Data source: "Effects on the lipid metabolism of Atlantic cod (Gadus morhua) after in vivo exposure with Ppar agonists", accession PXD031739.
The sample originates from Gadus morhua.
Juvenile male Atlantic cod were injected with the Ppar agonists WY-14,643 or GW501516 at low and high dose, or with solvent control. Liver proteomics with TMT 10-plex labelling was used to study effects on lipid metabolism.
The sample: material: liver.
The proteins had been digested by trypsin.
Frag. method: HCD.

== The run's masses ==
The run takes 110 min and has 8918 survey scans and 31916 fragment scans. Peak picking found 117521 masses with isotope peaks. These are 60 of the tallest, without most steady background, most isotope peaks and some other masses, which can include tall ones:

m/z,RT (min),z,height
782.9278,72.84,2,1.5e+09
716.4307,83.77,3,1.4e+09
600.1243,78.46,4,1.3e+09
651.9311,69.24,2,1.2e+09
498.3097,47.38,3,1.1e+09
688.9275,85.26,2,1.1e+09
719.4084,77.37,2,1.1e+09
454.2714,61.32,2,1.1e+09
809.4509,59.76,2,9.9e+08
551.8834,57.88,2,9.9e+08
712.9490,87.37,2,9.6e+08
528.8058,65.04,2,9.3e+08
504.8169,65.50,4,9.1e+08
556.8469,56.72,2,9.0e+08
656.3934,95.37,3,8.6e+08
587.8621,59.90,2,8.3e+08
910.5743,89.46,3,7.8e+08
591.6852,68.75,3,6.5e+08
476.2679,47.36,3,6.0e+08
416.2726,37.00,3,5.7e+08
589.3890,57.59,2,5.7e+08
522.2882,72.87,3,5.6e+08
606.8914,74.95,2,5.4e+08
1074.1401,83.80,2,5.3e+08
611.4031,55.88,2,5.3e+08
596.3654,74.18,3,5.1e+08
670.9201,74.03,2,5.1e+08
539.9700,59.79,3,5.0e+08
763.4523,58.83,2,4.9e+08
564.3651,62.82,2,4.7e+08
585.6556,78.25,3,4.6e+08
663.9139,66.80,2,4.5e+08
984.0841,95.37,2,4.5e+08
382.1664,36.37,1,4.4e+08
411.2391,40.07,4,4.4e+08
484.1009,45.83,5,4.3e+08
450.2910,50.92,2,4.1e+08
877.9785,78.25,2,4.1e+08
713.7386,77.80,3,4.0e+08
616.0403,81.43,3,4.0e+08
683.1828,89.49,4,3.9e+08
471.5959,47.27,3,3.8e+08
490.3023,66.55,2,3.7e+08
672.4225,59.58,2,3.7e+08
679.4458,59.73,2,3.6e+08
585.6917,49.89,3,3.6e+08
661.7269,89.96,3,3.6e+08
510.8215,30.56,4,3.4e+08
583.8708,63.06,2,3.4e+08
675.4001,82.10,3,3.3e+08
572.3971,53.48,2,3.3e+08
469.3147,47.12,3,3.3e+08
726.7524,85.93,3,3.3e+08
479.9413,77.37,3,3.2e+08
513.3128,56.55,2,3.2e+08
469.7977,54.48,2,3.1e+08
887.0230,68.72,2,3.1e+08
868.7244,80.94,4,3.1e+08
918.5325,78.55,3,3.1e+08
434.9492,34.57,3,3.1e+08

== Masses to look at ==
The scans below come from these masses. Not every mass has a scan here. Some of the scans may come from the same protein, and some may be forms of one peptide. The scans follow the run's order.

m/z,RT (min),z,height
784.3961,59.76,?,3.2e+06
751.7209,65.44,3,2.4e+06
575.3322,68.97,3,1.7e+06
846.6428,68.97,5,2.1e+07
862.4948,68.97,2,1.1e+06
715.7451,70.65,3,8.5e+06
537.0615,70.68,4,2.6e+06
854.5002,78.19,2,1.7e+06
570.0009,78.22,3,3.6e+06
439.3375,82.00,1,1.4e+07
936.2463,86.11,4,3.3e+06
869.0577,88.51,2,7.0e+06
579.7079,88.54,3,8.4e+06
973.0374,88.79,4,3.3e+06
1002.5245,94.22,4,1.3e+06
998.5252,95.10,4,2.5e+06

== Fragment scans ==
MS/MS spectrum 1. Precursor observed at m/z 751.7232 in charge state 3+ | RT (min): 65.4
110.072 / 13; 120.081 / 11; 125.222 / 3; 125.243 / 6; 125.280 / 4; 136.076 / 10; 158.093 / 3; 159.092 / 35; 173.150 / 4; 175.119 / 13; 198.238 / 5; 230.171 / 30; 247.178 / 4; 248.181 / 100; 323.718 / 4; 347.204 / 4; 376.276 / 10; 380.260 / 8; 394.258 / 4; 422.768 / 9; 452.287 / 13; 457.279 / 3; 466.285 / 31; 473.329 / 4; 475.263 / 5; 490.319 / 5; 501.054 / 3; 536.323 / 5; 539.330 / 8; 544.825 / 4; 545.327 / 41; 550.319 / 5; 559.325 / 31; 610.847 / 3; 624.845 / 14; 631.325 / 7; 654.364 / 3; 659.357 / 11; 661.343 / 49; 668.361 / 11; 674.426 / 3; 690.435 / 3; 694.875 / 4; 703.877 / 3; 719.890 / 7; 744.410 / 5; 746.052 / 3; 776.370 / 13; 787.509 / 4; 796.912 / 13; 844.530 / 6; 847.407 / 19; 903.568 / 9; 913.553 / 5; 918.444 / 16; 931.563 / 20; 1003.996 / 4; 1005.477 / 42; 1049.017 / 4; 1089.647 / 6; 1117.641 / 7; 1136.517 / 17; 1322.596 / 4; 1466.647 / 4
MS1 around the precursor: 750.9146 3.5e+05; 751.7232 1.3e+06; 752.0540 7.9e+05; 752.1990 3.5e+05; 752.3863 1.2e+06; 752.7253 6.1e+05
Peak annotations: {"imm. H": 110.072, "whole tag": 230.171, "y1": 376.276, "b5": 787.509, "b6": 844.530, "b7-H2O": 913.553, "b7": 931.563}
Proposed peptide: [+229.1629]-VVVLM[+15.9949]GSTSDMVHC[+57.0215]DK[+229.1629] picked at isotope +1
Certainty: 20%
Other possibilities: [+229.1629]-MSGC[+57.0215]HK[+229.1629]RYTDPSSLR - 15%; something unlisted - 65%
Different peptides fit this precursor.

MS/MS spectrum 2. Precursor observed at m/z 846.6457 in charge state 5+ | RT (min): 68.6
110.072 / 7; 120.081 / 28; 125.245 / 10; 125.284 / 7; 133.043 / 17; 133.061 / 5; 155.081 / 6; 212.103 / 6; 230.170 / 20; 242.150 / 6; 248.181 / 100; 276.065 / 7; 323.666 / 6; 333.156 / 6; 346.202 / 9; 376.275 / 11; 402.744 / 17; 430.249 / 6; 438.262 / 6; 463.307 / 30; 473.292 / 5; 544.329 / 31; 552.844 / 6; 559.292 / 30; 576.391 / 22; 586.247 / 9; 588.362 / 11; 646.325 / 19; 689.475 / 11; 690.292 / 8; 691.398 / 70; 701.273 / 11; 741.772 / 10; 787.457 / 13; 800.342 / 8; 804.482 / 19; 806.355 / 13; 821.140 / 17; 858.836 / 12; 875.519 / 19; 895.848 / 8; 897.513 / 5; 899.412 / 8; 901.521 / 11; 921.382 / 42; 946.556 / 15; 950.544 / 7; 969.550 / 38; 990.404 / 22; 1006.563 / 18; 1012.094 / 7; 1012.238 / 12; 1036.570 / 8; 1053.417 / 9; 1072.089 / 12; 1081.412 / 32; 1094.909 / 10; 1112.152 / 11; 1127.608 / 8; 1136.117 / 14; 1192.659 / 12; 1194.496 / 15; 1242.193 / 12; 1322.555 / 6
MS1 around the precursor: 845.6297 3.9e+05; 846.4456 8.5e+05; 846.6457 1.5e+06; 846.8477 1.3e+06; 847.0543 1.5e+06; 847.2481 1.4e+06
Peak annotations: none
Proposed peptide: no peptide assigned

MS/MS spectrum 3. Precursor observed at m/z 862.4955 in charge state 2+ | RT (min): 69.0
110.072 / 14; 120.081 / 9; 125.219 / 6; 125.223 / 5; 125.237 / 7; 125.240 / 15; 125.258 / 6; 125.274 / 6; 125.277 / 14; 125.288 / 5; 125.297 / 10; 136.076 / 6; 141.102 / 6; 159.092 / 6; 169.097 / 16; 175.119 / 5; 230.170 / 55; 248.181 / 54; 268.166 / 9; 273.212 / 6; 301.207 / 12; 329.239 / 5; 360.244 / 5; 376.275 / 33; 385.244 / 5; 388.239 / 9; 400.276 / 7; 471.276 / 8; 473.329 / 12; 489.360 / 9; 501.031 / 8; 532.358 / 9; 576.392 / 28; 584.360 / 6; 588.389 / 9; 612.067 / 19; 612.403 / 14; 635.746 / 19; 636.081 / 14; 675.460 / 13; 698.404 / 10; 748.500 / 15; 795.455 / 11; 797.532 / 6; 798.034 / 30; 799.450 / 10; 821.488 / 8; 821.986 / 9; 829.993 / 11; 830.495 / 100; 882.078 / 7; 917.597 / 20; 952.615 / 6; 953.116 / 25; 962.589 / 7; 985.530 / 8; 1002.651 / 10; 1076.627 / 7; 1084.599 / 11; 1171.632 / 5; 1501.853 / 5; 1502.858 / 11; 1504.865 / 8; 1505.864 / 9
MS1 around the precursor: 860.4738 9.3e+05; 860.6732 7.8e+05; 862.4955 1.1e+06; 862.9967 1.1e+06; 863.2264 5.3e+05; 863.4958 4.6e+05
Peak annotations: {"imm. W": 159.092, "whole tag": 230.170, "a1": 273.212, "b1": 301.207, "a2": 360.244, "y1": 376.275, "b2": 388.239, "b3-CH4SO": 471.276, "y2": 489.360, "y3": 576.392, "b4-CH4SO": 584.360, "y4": 675.460, "b5-CH4SO": 698.404, "b6-CH4SO": 799.450, "parent-CH4SO++": 830.495, "y6": 962.589, "b7-CH4SO": 985.530, "y7": 1076.627, "b8-CH4SO": 1084.599, "b9-CH4SO": 1171.632}
Proposed peptide: [+229.1629]-ASM[+15.9949]LNTWVSLK[+229.1629]
Certainty: 99%
Other possibilities: -

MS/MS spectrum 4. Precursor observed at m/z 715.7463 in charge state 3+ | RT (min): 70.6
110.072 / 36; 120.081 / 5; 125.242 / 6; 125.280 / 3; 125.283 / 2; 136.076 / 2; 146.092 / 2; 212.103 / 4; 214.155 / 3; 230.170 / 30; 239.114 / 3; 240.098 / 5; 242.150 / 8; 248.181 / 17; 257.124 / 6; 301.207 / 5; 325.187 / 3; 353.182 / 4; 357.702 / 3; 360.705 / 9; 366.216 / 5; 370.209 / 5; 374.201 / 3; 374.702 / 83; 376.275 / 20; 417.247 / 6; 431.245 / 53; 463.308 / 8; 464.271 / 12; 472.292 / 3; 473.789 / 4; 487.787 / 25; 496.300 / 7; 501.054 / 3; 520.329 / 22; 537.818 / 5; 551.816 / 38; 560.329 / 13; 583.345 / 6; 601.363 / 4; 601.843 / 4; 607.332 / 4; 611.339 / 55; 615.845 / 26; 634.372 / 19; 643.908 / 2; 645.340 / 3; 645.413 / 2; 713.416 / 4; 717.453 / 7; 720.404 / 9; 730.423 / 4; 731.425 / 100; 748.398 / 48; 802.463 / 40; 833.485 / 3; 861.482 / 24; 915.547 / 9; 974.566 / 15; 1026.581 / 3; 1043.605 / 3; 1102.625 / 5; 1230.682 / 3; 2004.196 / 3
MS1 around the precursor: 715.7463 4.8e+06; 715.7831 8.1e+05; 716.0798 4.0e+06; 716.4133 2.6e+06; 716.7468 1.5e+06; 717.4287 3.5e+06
Peak annotations: {"imm. H": 110.072, "imm. F": 120.081, "imm. Y": 136.076, "PN internal": 212.103, "LQ-CO internal": 214.155, "whole tag": 230.170, "LQ internal": 242.150, "QQ internal": 257.124, "b1": 301.207, "y5-NH3++": 357.702, "y5++": 366.216, "LQQ internal": 370.209, "b4++": 374.702, "y1": 376.275, "b5++": 431.245, "y2": 463.308, "b2": 464.271, "b6++": 487.787, "y3": 520.329, "b7++": 551.816, "a3": 583.345, "b8-NH3++": 607.332, "b3": 611.339, "b8++": 615.845, "y4": 634.372, "y5-H2O": 713.416, "a4": 720.404, "y5": 731.425, "b4": 748.398, "y6": 802.463, "a5": 833.485, "b5": 861.482, "y7": 915.547, "b6": 974.566, "y8-NH3": 1026.581, "y8": 1043.605, "b7": 1102.625, "b8": 1230.682}
Proposed peptide: [+229.1629]-AYFHLLQQIAPNGSK[+229.1629]
Certainty: 99%
Other possibilities: -

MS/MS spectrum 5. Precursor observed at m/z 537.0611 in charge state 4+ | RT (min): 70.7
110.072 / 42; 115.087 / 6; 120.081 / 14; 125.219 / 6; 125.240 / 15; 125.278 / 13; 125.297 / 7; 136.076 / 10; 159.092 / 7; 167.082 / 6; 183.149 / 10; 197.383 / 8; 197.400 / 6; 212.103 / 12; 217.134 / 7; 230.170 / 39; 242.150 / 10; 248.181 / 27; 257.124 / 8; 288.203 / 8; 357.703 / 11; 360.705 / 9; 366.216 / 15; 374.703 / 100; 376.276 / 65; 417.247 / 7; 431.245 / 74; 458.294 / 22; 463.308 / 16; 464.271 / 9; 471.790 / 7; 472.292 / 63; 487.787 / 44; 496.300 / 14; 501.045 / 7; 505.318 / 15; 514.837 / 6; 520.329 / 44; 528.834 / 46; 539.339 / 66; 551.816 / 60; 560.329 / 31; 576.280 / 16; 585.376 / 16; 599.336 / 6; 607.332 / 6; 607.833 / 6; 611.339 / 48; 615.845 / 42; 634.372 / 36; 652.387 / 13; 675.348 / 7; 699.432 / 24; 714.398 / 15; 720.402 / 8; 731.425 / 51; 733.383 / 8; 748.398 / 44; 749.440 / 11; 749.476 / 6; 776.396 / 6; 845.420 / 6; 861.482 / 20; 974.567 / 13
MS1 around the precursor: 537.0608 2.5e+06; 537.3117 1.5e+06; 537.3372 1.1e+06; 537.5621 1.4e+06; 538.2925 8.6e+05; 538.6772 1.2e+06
The same neutral mass as scan 4, at another charge and at about the same time. Shared peaks include scan 4's b7++, b8++, y1, y2, y3, y4, y5 and y5++.
Peak annotations: {"imm. H": 110.072, "imm. F": 120.081, "imm. Y": 136.076, "PN internal": 212.103, "whole tag": 230.170, "LQ internal": 242.150, "QQ internal": 257.124, "y5-NH3++": 357.703, "y5++": 366.216, "b4++": 374.703, "y1": 376.276, "b5++": 431.245, "y2": 463.308, "b2": 464.271, "b6++": 487.787, "y3": 520.329, "b7++": 551.816, "b8-NH3++": 607.332, "b8-NH3++ iso1": 607.833, "b3": 611.339, "b8++": 615.845, "y4": 634.372, "y5-NH3": 714.398, "a4": 720.402, "y5": 731.425, "b4": 748.398, "b5": 861.482, "b6": 974.567}
Proposed peptide: [+229.1629]-AYFHLLQQIAPNGSK[+229.1629]
Certainty: 99%
Other possibilities: -

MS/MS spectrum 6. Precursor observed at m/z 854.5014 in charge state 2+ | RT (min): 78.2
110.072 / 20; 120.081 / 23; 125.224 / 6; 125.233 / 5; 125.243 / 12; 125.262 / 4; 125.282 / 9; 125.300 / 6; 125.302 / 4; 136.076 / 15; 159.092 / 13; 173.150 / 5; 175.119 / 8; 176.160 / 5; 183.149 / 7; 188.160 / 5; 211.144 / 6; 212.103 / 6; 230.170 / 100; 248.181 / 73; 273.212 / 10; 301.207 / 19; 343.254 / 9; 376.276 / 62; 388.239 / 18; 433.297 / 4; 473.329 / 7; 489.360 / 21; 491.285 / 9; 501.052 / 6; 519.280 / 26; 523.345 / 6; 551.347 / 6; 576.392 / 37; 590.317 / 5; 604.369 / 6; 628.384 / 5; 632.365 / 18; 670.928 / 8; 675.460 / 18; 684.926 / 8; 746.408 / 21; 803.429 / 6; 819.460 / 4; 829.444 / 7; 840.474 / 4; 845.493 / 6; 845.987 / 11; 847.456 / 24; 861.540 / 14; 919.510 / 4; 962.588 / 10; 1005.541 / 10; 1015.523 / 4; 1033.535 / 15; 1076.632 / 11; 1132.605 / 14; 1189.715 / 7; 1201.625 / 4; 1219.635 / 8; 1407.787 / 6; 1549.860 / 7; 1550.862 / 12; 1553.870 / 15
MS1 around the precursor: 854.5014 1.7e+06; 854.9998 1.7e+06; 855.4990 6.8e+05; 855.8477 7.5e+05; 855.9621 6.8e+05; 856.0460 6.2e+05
Compared with scan 3, the neutral mass is about 15.99 Da lighter. Recurring here: that scan's b1, b2, y1, y2, y3, y4, y6 and y7.
Peak annotations: {"imm. W": 159.092, "whole tag": 230.170, "a1": 273.212, "b1": 301.207, "y1": 376.276, "b2": 388.239, "y2": 489.360, "a3": 491.285, "b3": 519.280, "y3": 576.392, "a4": 604.369, "b4": 632.365, "y4": 675.460, "b5": 746.408, "a6": 819.460, "b6-H2O": 829.444, "parent-H2O++": 845.493, "parent-NH3++": 845.987, "b6": 847.456, "y5": 861.540, "y6": 962.588, "a7": 1005.541, "b7-H2O": 1015.523, "b7": 1033.535, "y7": 1076.632, "b8": 1132.605, "y8": 1189.715, "b9-H2O": 1201.625, "b9": 1219.635, "y10": 1407.787}
Proposed peptide: [+229.1629]-ASMLNTWVSLK[+229.1629]
Certainty: 99%
Other possibilities: -

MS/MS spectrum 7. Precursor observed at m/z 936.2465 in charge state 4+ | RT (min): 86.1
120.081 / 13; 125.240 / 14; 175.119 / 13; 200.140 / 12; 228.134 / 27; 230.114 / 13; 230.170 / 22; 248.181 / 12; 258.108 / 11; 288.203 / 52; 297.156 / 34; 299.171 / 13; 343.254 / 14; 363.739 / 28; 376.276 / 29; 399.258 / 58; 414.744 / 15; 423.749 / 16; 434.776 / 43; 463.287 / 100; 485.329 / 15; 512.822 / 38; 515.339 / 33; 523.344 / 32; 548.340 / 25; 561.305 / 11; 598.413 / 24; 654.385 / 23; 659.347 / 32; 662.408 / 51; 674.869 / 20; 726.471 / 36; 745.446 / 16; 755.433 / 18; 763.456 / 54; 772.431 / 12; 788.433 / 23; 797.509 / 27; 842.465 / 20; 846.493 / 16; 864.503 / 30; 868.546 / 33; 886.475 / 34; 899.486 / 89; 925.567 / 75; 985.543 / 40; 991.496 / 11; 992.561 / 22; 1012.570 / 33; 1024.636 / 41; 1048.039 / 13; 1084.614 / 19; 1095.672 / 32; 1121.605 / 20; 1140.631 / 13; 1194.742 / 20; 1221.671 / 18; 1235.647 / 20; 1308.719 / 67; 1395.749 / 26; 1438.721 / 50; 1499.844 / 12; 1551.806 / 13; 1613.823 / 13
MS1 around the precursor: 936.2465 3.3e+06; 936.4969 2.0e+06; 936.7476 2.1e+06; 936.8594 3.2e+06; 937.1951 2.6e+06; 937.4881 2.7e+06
Peak annotations: {"imm. F": 120.081, "y1": 175.119, "ASA internal": 230.114, "whole tag": 230.170, "y2": 288.203, "NLA internal": 299.171, "b1": 343.254, "b3": 515.339, "y6": 659.347, "b4": 662.408, "b5-H2O": 745.446, "b5": 763.456, "y7": 772.431, "b6-H2O": 846.493, "b6": 864.503, "y8": 886.475, "y9": 985.543, "y19++": 991.496, "b7": 992.561, "y20++": 1048.039, "y10": 1084.614, "b8": 1121.605, "y11": 1221.671, "b9": 1235.647, "y13": 1438.721, "y14": 1551.806, "y30++": 1613.823}
Proposed peptide: [+229.1629]-LTAFTTQENLNLALNSASAIGC[+57.0215]HVVNIGAQDLR picked at isotope +1
Certainty: 99%
Other possibilities: -

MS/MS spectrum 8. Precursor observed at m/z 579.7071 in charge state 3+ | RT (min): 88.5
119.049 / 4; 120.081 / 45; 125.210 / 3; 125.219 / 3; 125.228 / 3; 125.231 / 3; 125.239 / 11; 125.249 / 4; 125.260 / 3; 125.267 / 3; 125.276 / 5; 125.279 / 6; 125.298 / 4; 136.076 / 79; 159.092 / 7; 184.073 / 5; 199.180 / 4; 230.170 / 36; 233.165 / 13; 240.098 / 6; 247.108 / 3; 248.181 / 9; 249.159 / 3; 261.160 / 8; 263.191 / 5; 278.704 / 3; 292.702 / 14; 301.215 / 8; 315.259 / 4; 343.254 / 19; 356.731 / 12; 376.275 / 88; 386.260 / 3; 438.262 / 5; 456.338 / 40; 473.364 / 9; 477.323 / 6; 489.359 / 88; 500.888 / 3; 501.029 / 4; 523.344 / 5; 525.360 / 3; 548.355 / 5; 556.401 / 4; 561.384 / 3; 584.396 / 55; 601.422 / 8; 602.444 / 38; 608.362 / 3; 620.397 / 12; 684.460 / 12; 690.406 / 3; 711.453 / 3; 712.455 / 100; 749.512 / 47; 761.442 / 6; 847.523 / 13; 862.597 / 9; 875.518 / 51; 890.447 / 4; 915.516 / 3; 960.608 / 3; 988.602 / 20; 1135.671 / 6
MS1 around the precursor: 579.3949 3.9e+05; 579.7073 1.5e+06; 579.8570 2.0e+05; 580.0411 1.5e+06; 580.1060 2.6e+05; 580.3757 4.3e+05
Peak annotations: {"imm. F": 120.081, "imm. Y": 136.076, "whole tag": 230.170, "LF-CO internal": 233.165, "LF internal": 261.160, "a1": 315.259, "b1": 343.254, "y1": 376.275, "b2": 456.338, "y2": 489.359, "a3": 556.401, "b3": 584.396, "y3": 602.444, "a4": 684.460, "b4": 712.455, "y4": 749.512, "a5": 847.523, "y5": 862.597, "b5": 875.518, "a6": 960.608, "b6": 988.602, "b7": 1135.671}
Proposed peptide: [+229.1629]-LLQQYLFLLK[+229.1629]
Certainty: 99%
Other possibilities: -

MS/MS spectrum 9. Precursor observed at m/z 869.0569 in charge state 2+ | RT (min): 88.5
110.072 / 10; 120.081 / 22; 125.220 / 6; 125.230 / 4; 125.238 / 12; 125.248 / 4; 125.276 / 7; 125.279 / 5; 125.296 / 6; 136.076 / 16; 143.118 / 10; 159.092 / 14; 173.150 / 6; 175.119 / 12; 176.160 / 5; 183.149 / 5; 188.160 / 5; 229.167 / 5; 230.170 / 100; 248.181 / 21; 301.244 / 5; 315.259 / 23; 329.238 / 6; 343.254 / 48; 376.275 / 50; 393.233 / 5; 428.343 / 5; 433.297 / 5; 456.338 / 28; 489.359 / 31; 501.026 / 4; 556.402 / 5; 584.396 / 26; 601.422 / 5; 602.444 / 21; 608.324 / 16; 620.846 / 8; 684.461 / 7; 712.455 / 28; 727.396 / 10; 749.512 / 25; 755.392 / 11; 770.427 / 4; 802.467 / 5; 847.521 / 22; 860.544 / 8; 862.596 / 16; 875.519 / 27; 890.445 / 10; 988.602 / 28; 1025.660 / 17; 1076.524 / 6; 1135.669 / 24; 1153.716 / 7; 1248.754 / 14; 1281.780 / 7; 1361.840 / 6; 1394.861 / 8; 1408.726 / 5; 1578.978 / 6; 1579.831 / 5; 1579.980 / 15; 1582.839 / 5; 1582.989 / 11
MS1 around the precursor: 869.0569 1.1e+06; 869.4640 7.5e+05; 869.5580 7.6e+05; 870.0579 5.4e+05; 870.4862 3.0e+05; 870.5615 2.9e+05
The same neutral mass as scan 8, at another charge and at about the same time. Recurring here: that scan's b5, b6, b7, y1, y2, y3, y4 and y5.
Peak annotations: {"imm. F": 120.081, "imm. Y": 136.076, "whole tag": 230.170, "a1": 315.259, "b1": 343.254, "y1": 376.275, "a2": 428.343, "b2": 456.338, "y2": 489.359, "a3": 556.402, "b3": 584.396, "y3": 602.444, "a4": 684.461, "b4": 712.455, "y4": 749.512, "a5": 847.521, "parent-NH3++": 860.544, "y5": 862.596, "b5": 875.519, "b6": 988.602, "y6": 1025.660, "b7": 1135.669, "y7": 1153.716, "b8": 1248.754, "y8": 1281.780, "b9": 1361.840, "y9": 1394.861}
Proposed peptide: [+229.1629]-LLQQYLFLLK[+229.1629]
Certainty: 99%
Other possibilities: -

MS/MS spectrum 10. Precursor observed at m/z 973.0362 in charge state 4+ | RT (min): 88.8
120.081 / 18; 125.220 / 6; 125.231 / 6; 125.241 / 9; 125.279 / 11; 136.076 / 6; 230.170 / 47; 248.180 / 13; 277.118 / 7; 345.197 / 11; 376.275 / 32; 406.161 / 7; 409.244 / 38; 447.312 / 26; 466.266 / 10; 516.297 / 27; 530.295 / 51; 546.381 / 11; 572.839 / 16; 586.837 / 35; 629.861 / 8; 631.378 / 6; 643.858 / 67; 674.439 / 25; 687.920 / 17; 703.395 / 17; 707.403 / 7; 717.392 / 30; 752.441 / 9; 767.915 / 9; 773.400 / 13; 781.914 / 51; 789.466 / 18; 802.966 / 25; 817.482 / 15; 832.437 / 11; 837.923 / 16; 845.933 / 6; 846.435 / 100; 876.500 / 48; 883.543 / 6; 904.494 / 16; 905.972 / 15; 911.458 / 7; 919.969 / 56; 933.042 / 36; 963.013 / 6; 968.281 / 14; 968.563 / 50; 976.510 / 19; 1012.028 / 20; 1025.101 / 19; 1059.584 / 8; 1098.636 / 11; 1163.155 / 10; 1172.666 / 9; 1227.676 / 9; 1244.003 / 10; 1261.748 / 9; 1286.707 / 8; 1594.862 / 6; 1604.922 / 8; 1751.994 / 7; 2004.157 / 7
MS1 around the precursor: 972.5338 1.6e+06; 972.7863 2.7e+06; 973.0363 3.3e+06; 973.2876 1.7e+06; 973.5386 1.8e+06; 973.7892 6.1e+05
Peak annotations: {"imm. F": 120.081, "whole tag": 230.170, "FE internal": 277.118, "b1": 345.197, "y1": 376.275, "FEE internal": 406.161, "b3++": 409.244, "y2": 447.312, "b4++": 466.266, "b5++": 530.295, "y3": 546.381, "b6++": 586.837, "y7++": 631.378, "b7++": 643.858, "y4": 674.439, "y8++": 687.920, "b8++": 717.392, "y9++": 752.441, "b9-NH3++": 773.400, "b9++": 781.914, "y5": 789.466, "y10++": 802.966, "b3": 817.482, "b10-NH3++": 837.923, "b10++": 846.435, "y11++": 876.500, "y6": 904.494, "b11-NH3++": 911.458, "b11++": 919.969, "y12++": 933.042, "parent-NH3++++": 968.281, "y13++": 968.563, "b12++": 976.510, "b13++": 1012.028, "y14++": 1025.101, "b5": 1059.584, "y15++": 1098.636, "y16++": 1163.155, "b6": 1172.666, "y17++": 1227.676, "y7": 1261.748, "b7": 1286.707, "y10": 1604.922, "y11": 1751.994}
Proposed peptide: [+229.1629]-DK[+229.1629]DNQLNFEEFIAIFTELK[+229.1629]DDQVAK[+229.1629] picked at isotope +2
Certainty: 99%
Other possibilities: -

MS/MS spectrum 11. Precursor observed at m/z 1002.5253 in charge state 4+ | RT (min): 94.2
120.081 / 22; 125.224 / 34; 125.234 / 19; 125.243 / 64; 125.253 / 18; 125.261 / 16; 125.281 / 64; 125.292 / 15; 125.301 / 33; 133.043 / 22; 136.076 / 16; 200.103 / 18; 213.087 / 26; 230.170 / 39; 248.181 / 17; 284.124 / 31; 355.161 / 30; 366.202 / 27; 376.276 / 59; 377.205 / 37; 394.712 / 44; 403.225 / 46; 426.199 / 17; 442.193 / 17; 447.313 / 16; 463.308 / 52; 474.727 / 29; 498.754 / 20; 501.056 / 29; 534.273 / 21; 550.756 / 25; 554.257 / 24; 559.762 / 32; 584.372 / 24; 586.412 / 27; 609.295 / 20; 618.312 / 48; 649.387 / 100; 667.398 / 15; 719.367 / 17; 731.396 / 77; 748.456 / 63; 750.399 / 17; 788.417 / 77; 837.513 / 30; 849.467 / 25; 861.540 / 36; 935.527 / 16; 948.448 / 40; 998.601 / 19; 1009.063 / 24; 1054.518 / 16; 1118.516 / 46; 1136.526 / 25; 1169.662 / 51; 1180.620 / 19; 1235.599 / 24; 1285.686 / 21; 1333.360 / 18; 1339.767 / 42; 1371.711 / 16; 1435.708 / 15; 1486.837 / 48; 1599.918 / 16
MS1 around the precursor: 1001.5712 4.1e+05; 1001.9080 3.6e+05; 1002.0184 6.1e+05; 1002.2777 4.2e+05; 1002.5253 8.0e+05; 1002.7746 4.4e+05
Peak annotations: {"imm. F": 120.081, "imm. C(cam)": 133.043, "AQ internal": 200.103, "PD internal": 213.087, "whole tag": 230.170, "PDA internal": 284.124, "PDAA internal": 355.161, "y1": 376.276, "b1": 377.205, "PDAAA internal": 426.199, "y2": 463.308, "PDAAAQ internal": 554.257, "b4": 618.312, "y3": 649.387, "b5-CH4SO": 667.398, "b5": 731.396, "y4": 748.456, "b6": 788.417, "y5": 861.540, "y15++": 935.527, "b7": 948.448, "y6": 998.601, "y16++": 1009.063, "b9-H2O": 1118.516, "b9": 1136.526, "y8": 1169.662, "b10": 1235.599, "y22++": 1285.686, "y10": 1339.767, "b12-CH4SO": 1371.711, "b12": 1435.708, "y11": 1486.837, "y12": 1599.918}
Proposed peptide: [+229.1629]-M[+15.9949]PSGLGC[+57.0215]STVLSPDAAAQFAAQIFGLGNHLVWSK[+229.1629] picked at isotope +2
Certainty: 98%
Other possibilities: -

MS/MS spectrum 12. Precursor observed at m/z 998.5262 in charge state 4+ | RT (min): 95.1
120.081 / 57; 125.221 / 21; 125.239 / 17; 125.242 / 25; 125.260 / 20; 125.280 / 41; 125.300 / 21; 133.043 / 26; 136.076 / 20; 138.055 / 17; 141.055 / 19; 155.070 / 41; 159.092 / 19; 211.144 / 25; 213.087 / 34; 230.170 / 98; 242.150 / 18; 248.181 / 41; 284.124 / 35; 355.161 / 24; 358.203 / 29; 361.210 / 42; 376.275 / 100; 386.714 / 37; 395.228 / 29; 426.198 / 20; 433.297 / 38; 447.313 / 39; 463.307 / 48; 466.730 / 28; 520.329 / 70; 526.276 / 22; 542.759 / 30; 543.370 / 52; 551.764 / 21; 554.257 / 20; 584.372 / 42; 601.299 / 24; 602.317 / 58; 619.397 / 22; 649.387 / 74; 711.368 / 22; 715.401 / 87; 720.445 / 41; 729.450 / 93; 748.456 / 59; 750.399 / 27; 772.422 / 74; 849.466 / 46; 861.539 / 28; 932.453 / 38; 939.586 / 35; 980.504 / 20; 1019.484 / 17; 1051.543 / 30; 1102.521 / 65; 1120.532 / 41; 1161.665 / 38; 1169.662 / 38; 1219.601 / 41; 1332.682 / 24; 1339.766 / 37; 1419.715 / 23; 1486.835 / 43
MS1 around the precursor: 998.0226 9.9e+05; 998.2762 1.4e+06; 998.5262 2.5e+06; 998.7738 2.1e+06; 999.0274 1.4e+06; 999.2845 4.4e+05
Peak annotations: {"imm. F": 120.081, "imm. C(cam)": 133.043, "imm. W": 159.092, "PD internal": 213.087, "whole tag": 230.170, "QI internal": 242.150, "PDA internal": 284.124, "PDAA internal": 355.161, "b1": 361.210, "y1": 376.275, "PDAAA internal": 426.198, "y2": 463.307, "PDAAAQ internal": 554.257, "b4": 602.317, "y3": 649.387, "b5": 715.401, "y4": 748.456, "b6": 772.422, "y5": 861.539, "b7": 932.453, "b8": 1019.484, "b9-H2O": 1102.521, "b9": 1120.532, "y8": 1169.662, "b10": 1219.601, "b11": 1332.682, "y10": 1339.766, "b12": 1419.715, "y11": 1486.835}
Proposed peptide: [+229.1629]-MPSGLGC[+57.0215]STVLSPDAAAQFAAQIFGLGNHLVWSK[+229.1629] picked at isotope +2
Certainty: 95%
Other possibilities: -

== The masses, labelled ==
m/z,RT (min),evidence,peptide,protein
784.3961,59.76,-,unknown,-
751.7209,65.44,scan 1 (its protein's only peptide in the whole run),[+229.1629]-VVVLM[+15.9949]GSTSDMVHC[+57.0215]DK[+229.1629] picked at isotope +1 (only a guess),"PAICS, if the peptide is right (rests on one peptide)"
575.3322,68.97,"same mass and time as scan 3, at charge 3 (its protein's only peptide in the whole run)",[+229.1629]-ASM[+15.9949]LNTWVSLK[+229.1629],PAICS (rests on one peptide)
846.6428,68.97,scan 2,unknown,-
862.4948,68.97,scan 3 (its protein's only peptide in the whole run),[+229.1629]-ASM[+15.9949]LNTWVSLK[+229.1629],PAICS (rests on one peptide)
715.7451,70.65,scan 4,[+229.1629]-AYFHLLQQIAPNGSK[+229.1629],Plastin-3 (A0A8C5FAK0)
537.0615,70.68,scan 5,[+229.1629]-AYFHLLQQIAPNGSK[+229.1629],Plastin-3 (A0A8C5FAK0)
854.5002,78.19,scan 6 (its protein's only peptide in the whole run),[+229.1629]-ASMLNTWVSLK[+229.1629],PAICS (rests on one peptide)
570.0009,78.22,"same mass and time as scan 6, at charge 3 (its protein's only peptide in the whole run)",[+229.1629]-ASMLNTWVSLK[+229.1629],PAICS (rests on one peptide)
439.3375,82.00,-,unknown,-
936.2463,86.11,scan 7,[+229.1629]-LTAFTTQENLNLALNSASAIGC[+57.0215]HVVNIGAQDLR picked at isotope +1,Plastin-3 (A0A8C5FAK0)
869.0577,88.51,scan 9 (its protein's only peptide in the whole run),[+229.1629]-LLQQYLFLLK[+229.1629],Peroxisomal membrane protein 2 (A0A8C5F4E5) (rests on one peptide)
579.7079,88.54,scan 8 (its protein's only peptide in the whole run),[+229.1629]-LLQQYLFLLK[+229.1629],Peroxisomal membrane protein 2 (A0A8C5F4E5) (rests on one peptide)
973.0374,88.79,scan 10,[+229.1629]-DK[+229.1629]DNQLNFEEFIAIFTELK[+229.1629]DDQVAK[+229.1629] picked at isotope +2,Plastin-3 (A0A8C5FAK0)
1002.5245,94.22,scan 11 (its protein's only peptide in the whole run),[+229.1629]-M[+15.9949]PSGLGC[+57.0215]STVLSPDAAAQFAAQIFGLGNHLVWSK[+229.1629] picked at isotope +2,PAICS (rests on one peptide)
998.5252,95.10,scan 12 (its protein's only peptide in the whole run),[+229.1629]-MPSGLGC[+57.0215]STVLSPDAAAQFAAQIFGLGNHLVWSK[+229.1629] picked at isotope +2,PAICS (rests on one peptide)

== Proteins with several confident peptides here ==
- Scans 3, 6, 11 and 12: 2 peptides of PurE domain-containing protein (PAICS, A0A8C4ZVX6). These scans cover residues 369-402 and 405-415 of its 426 residues. Scan 1 may belong here too.
- Scans 4, 5, 7 and 10: 3 peptides of Plastin-3 (LOC115552147, A0A8C5FAK0). These scans cover residues 59-83, 180-212 and 302-316 of its 629 residues.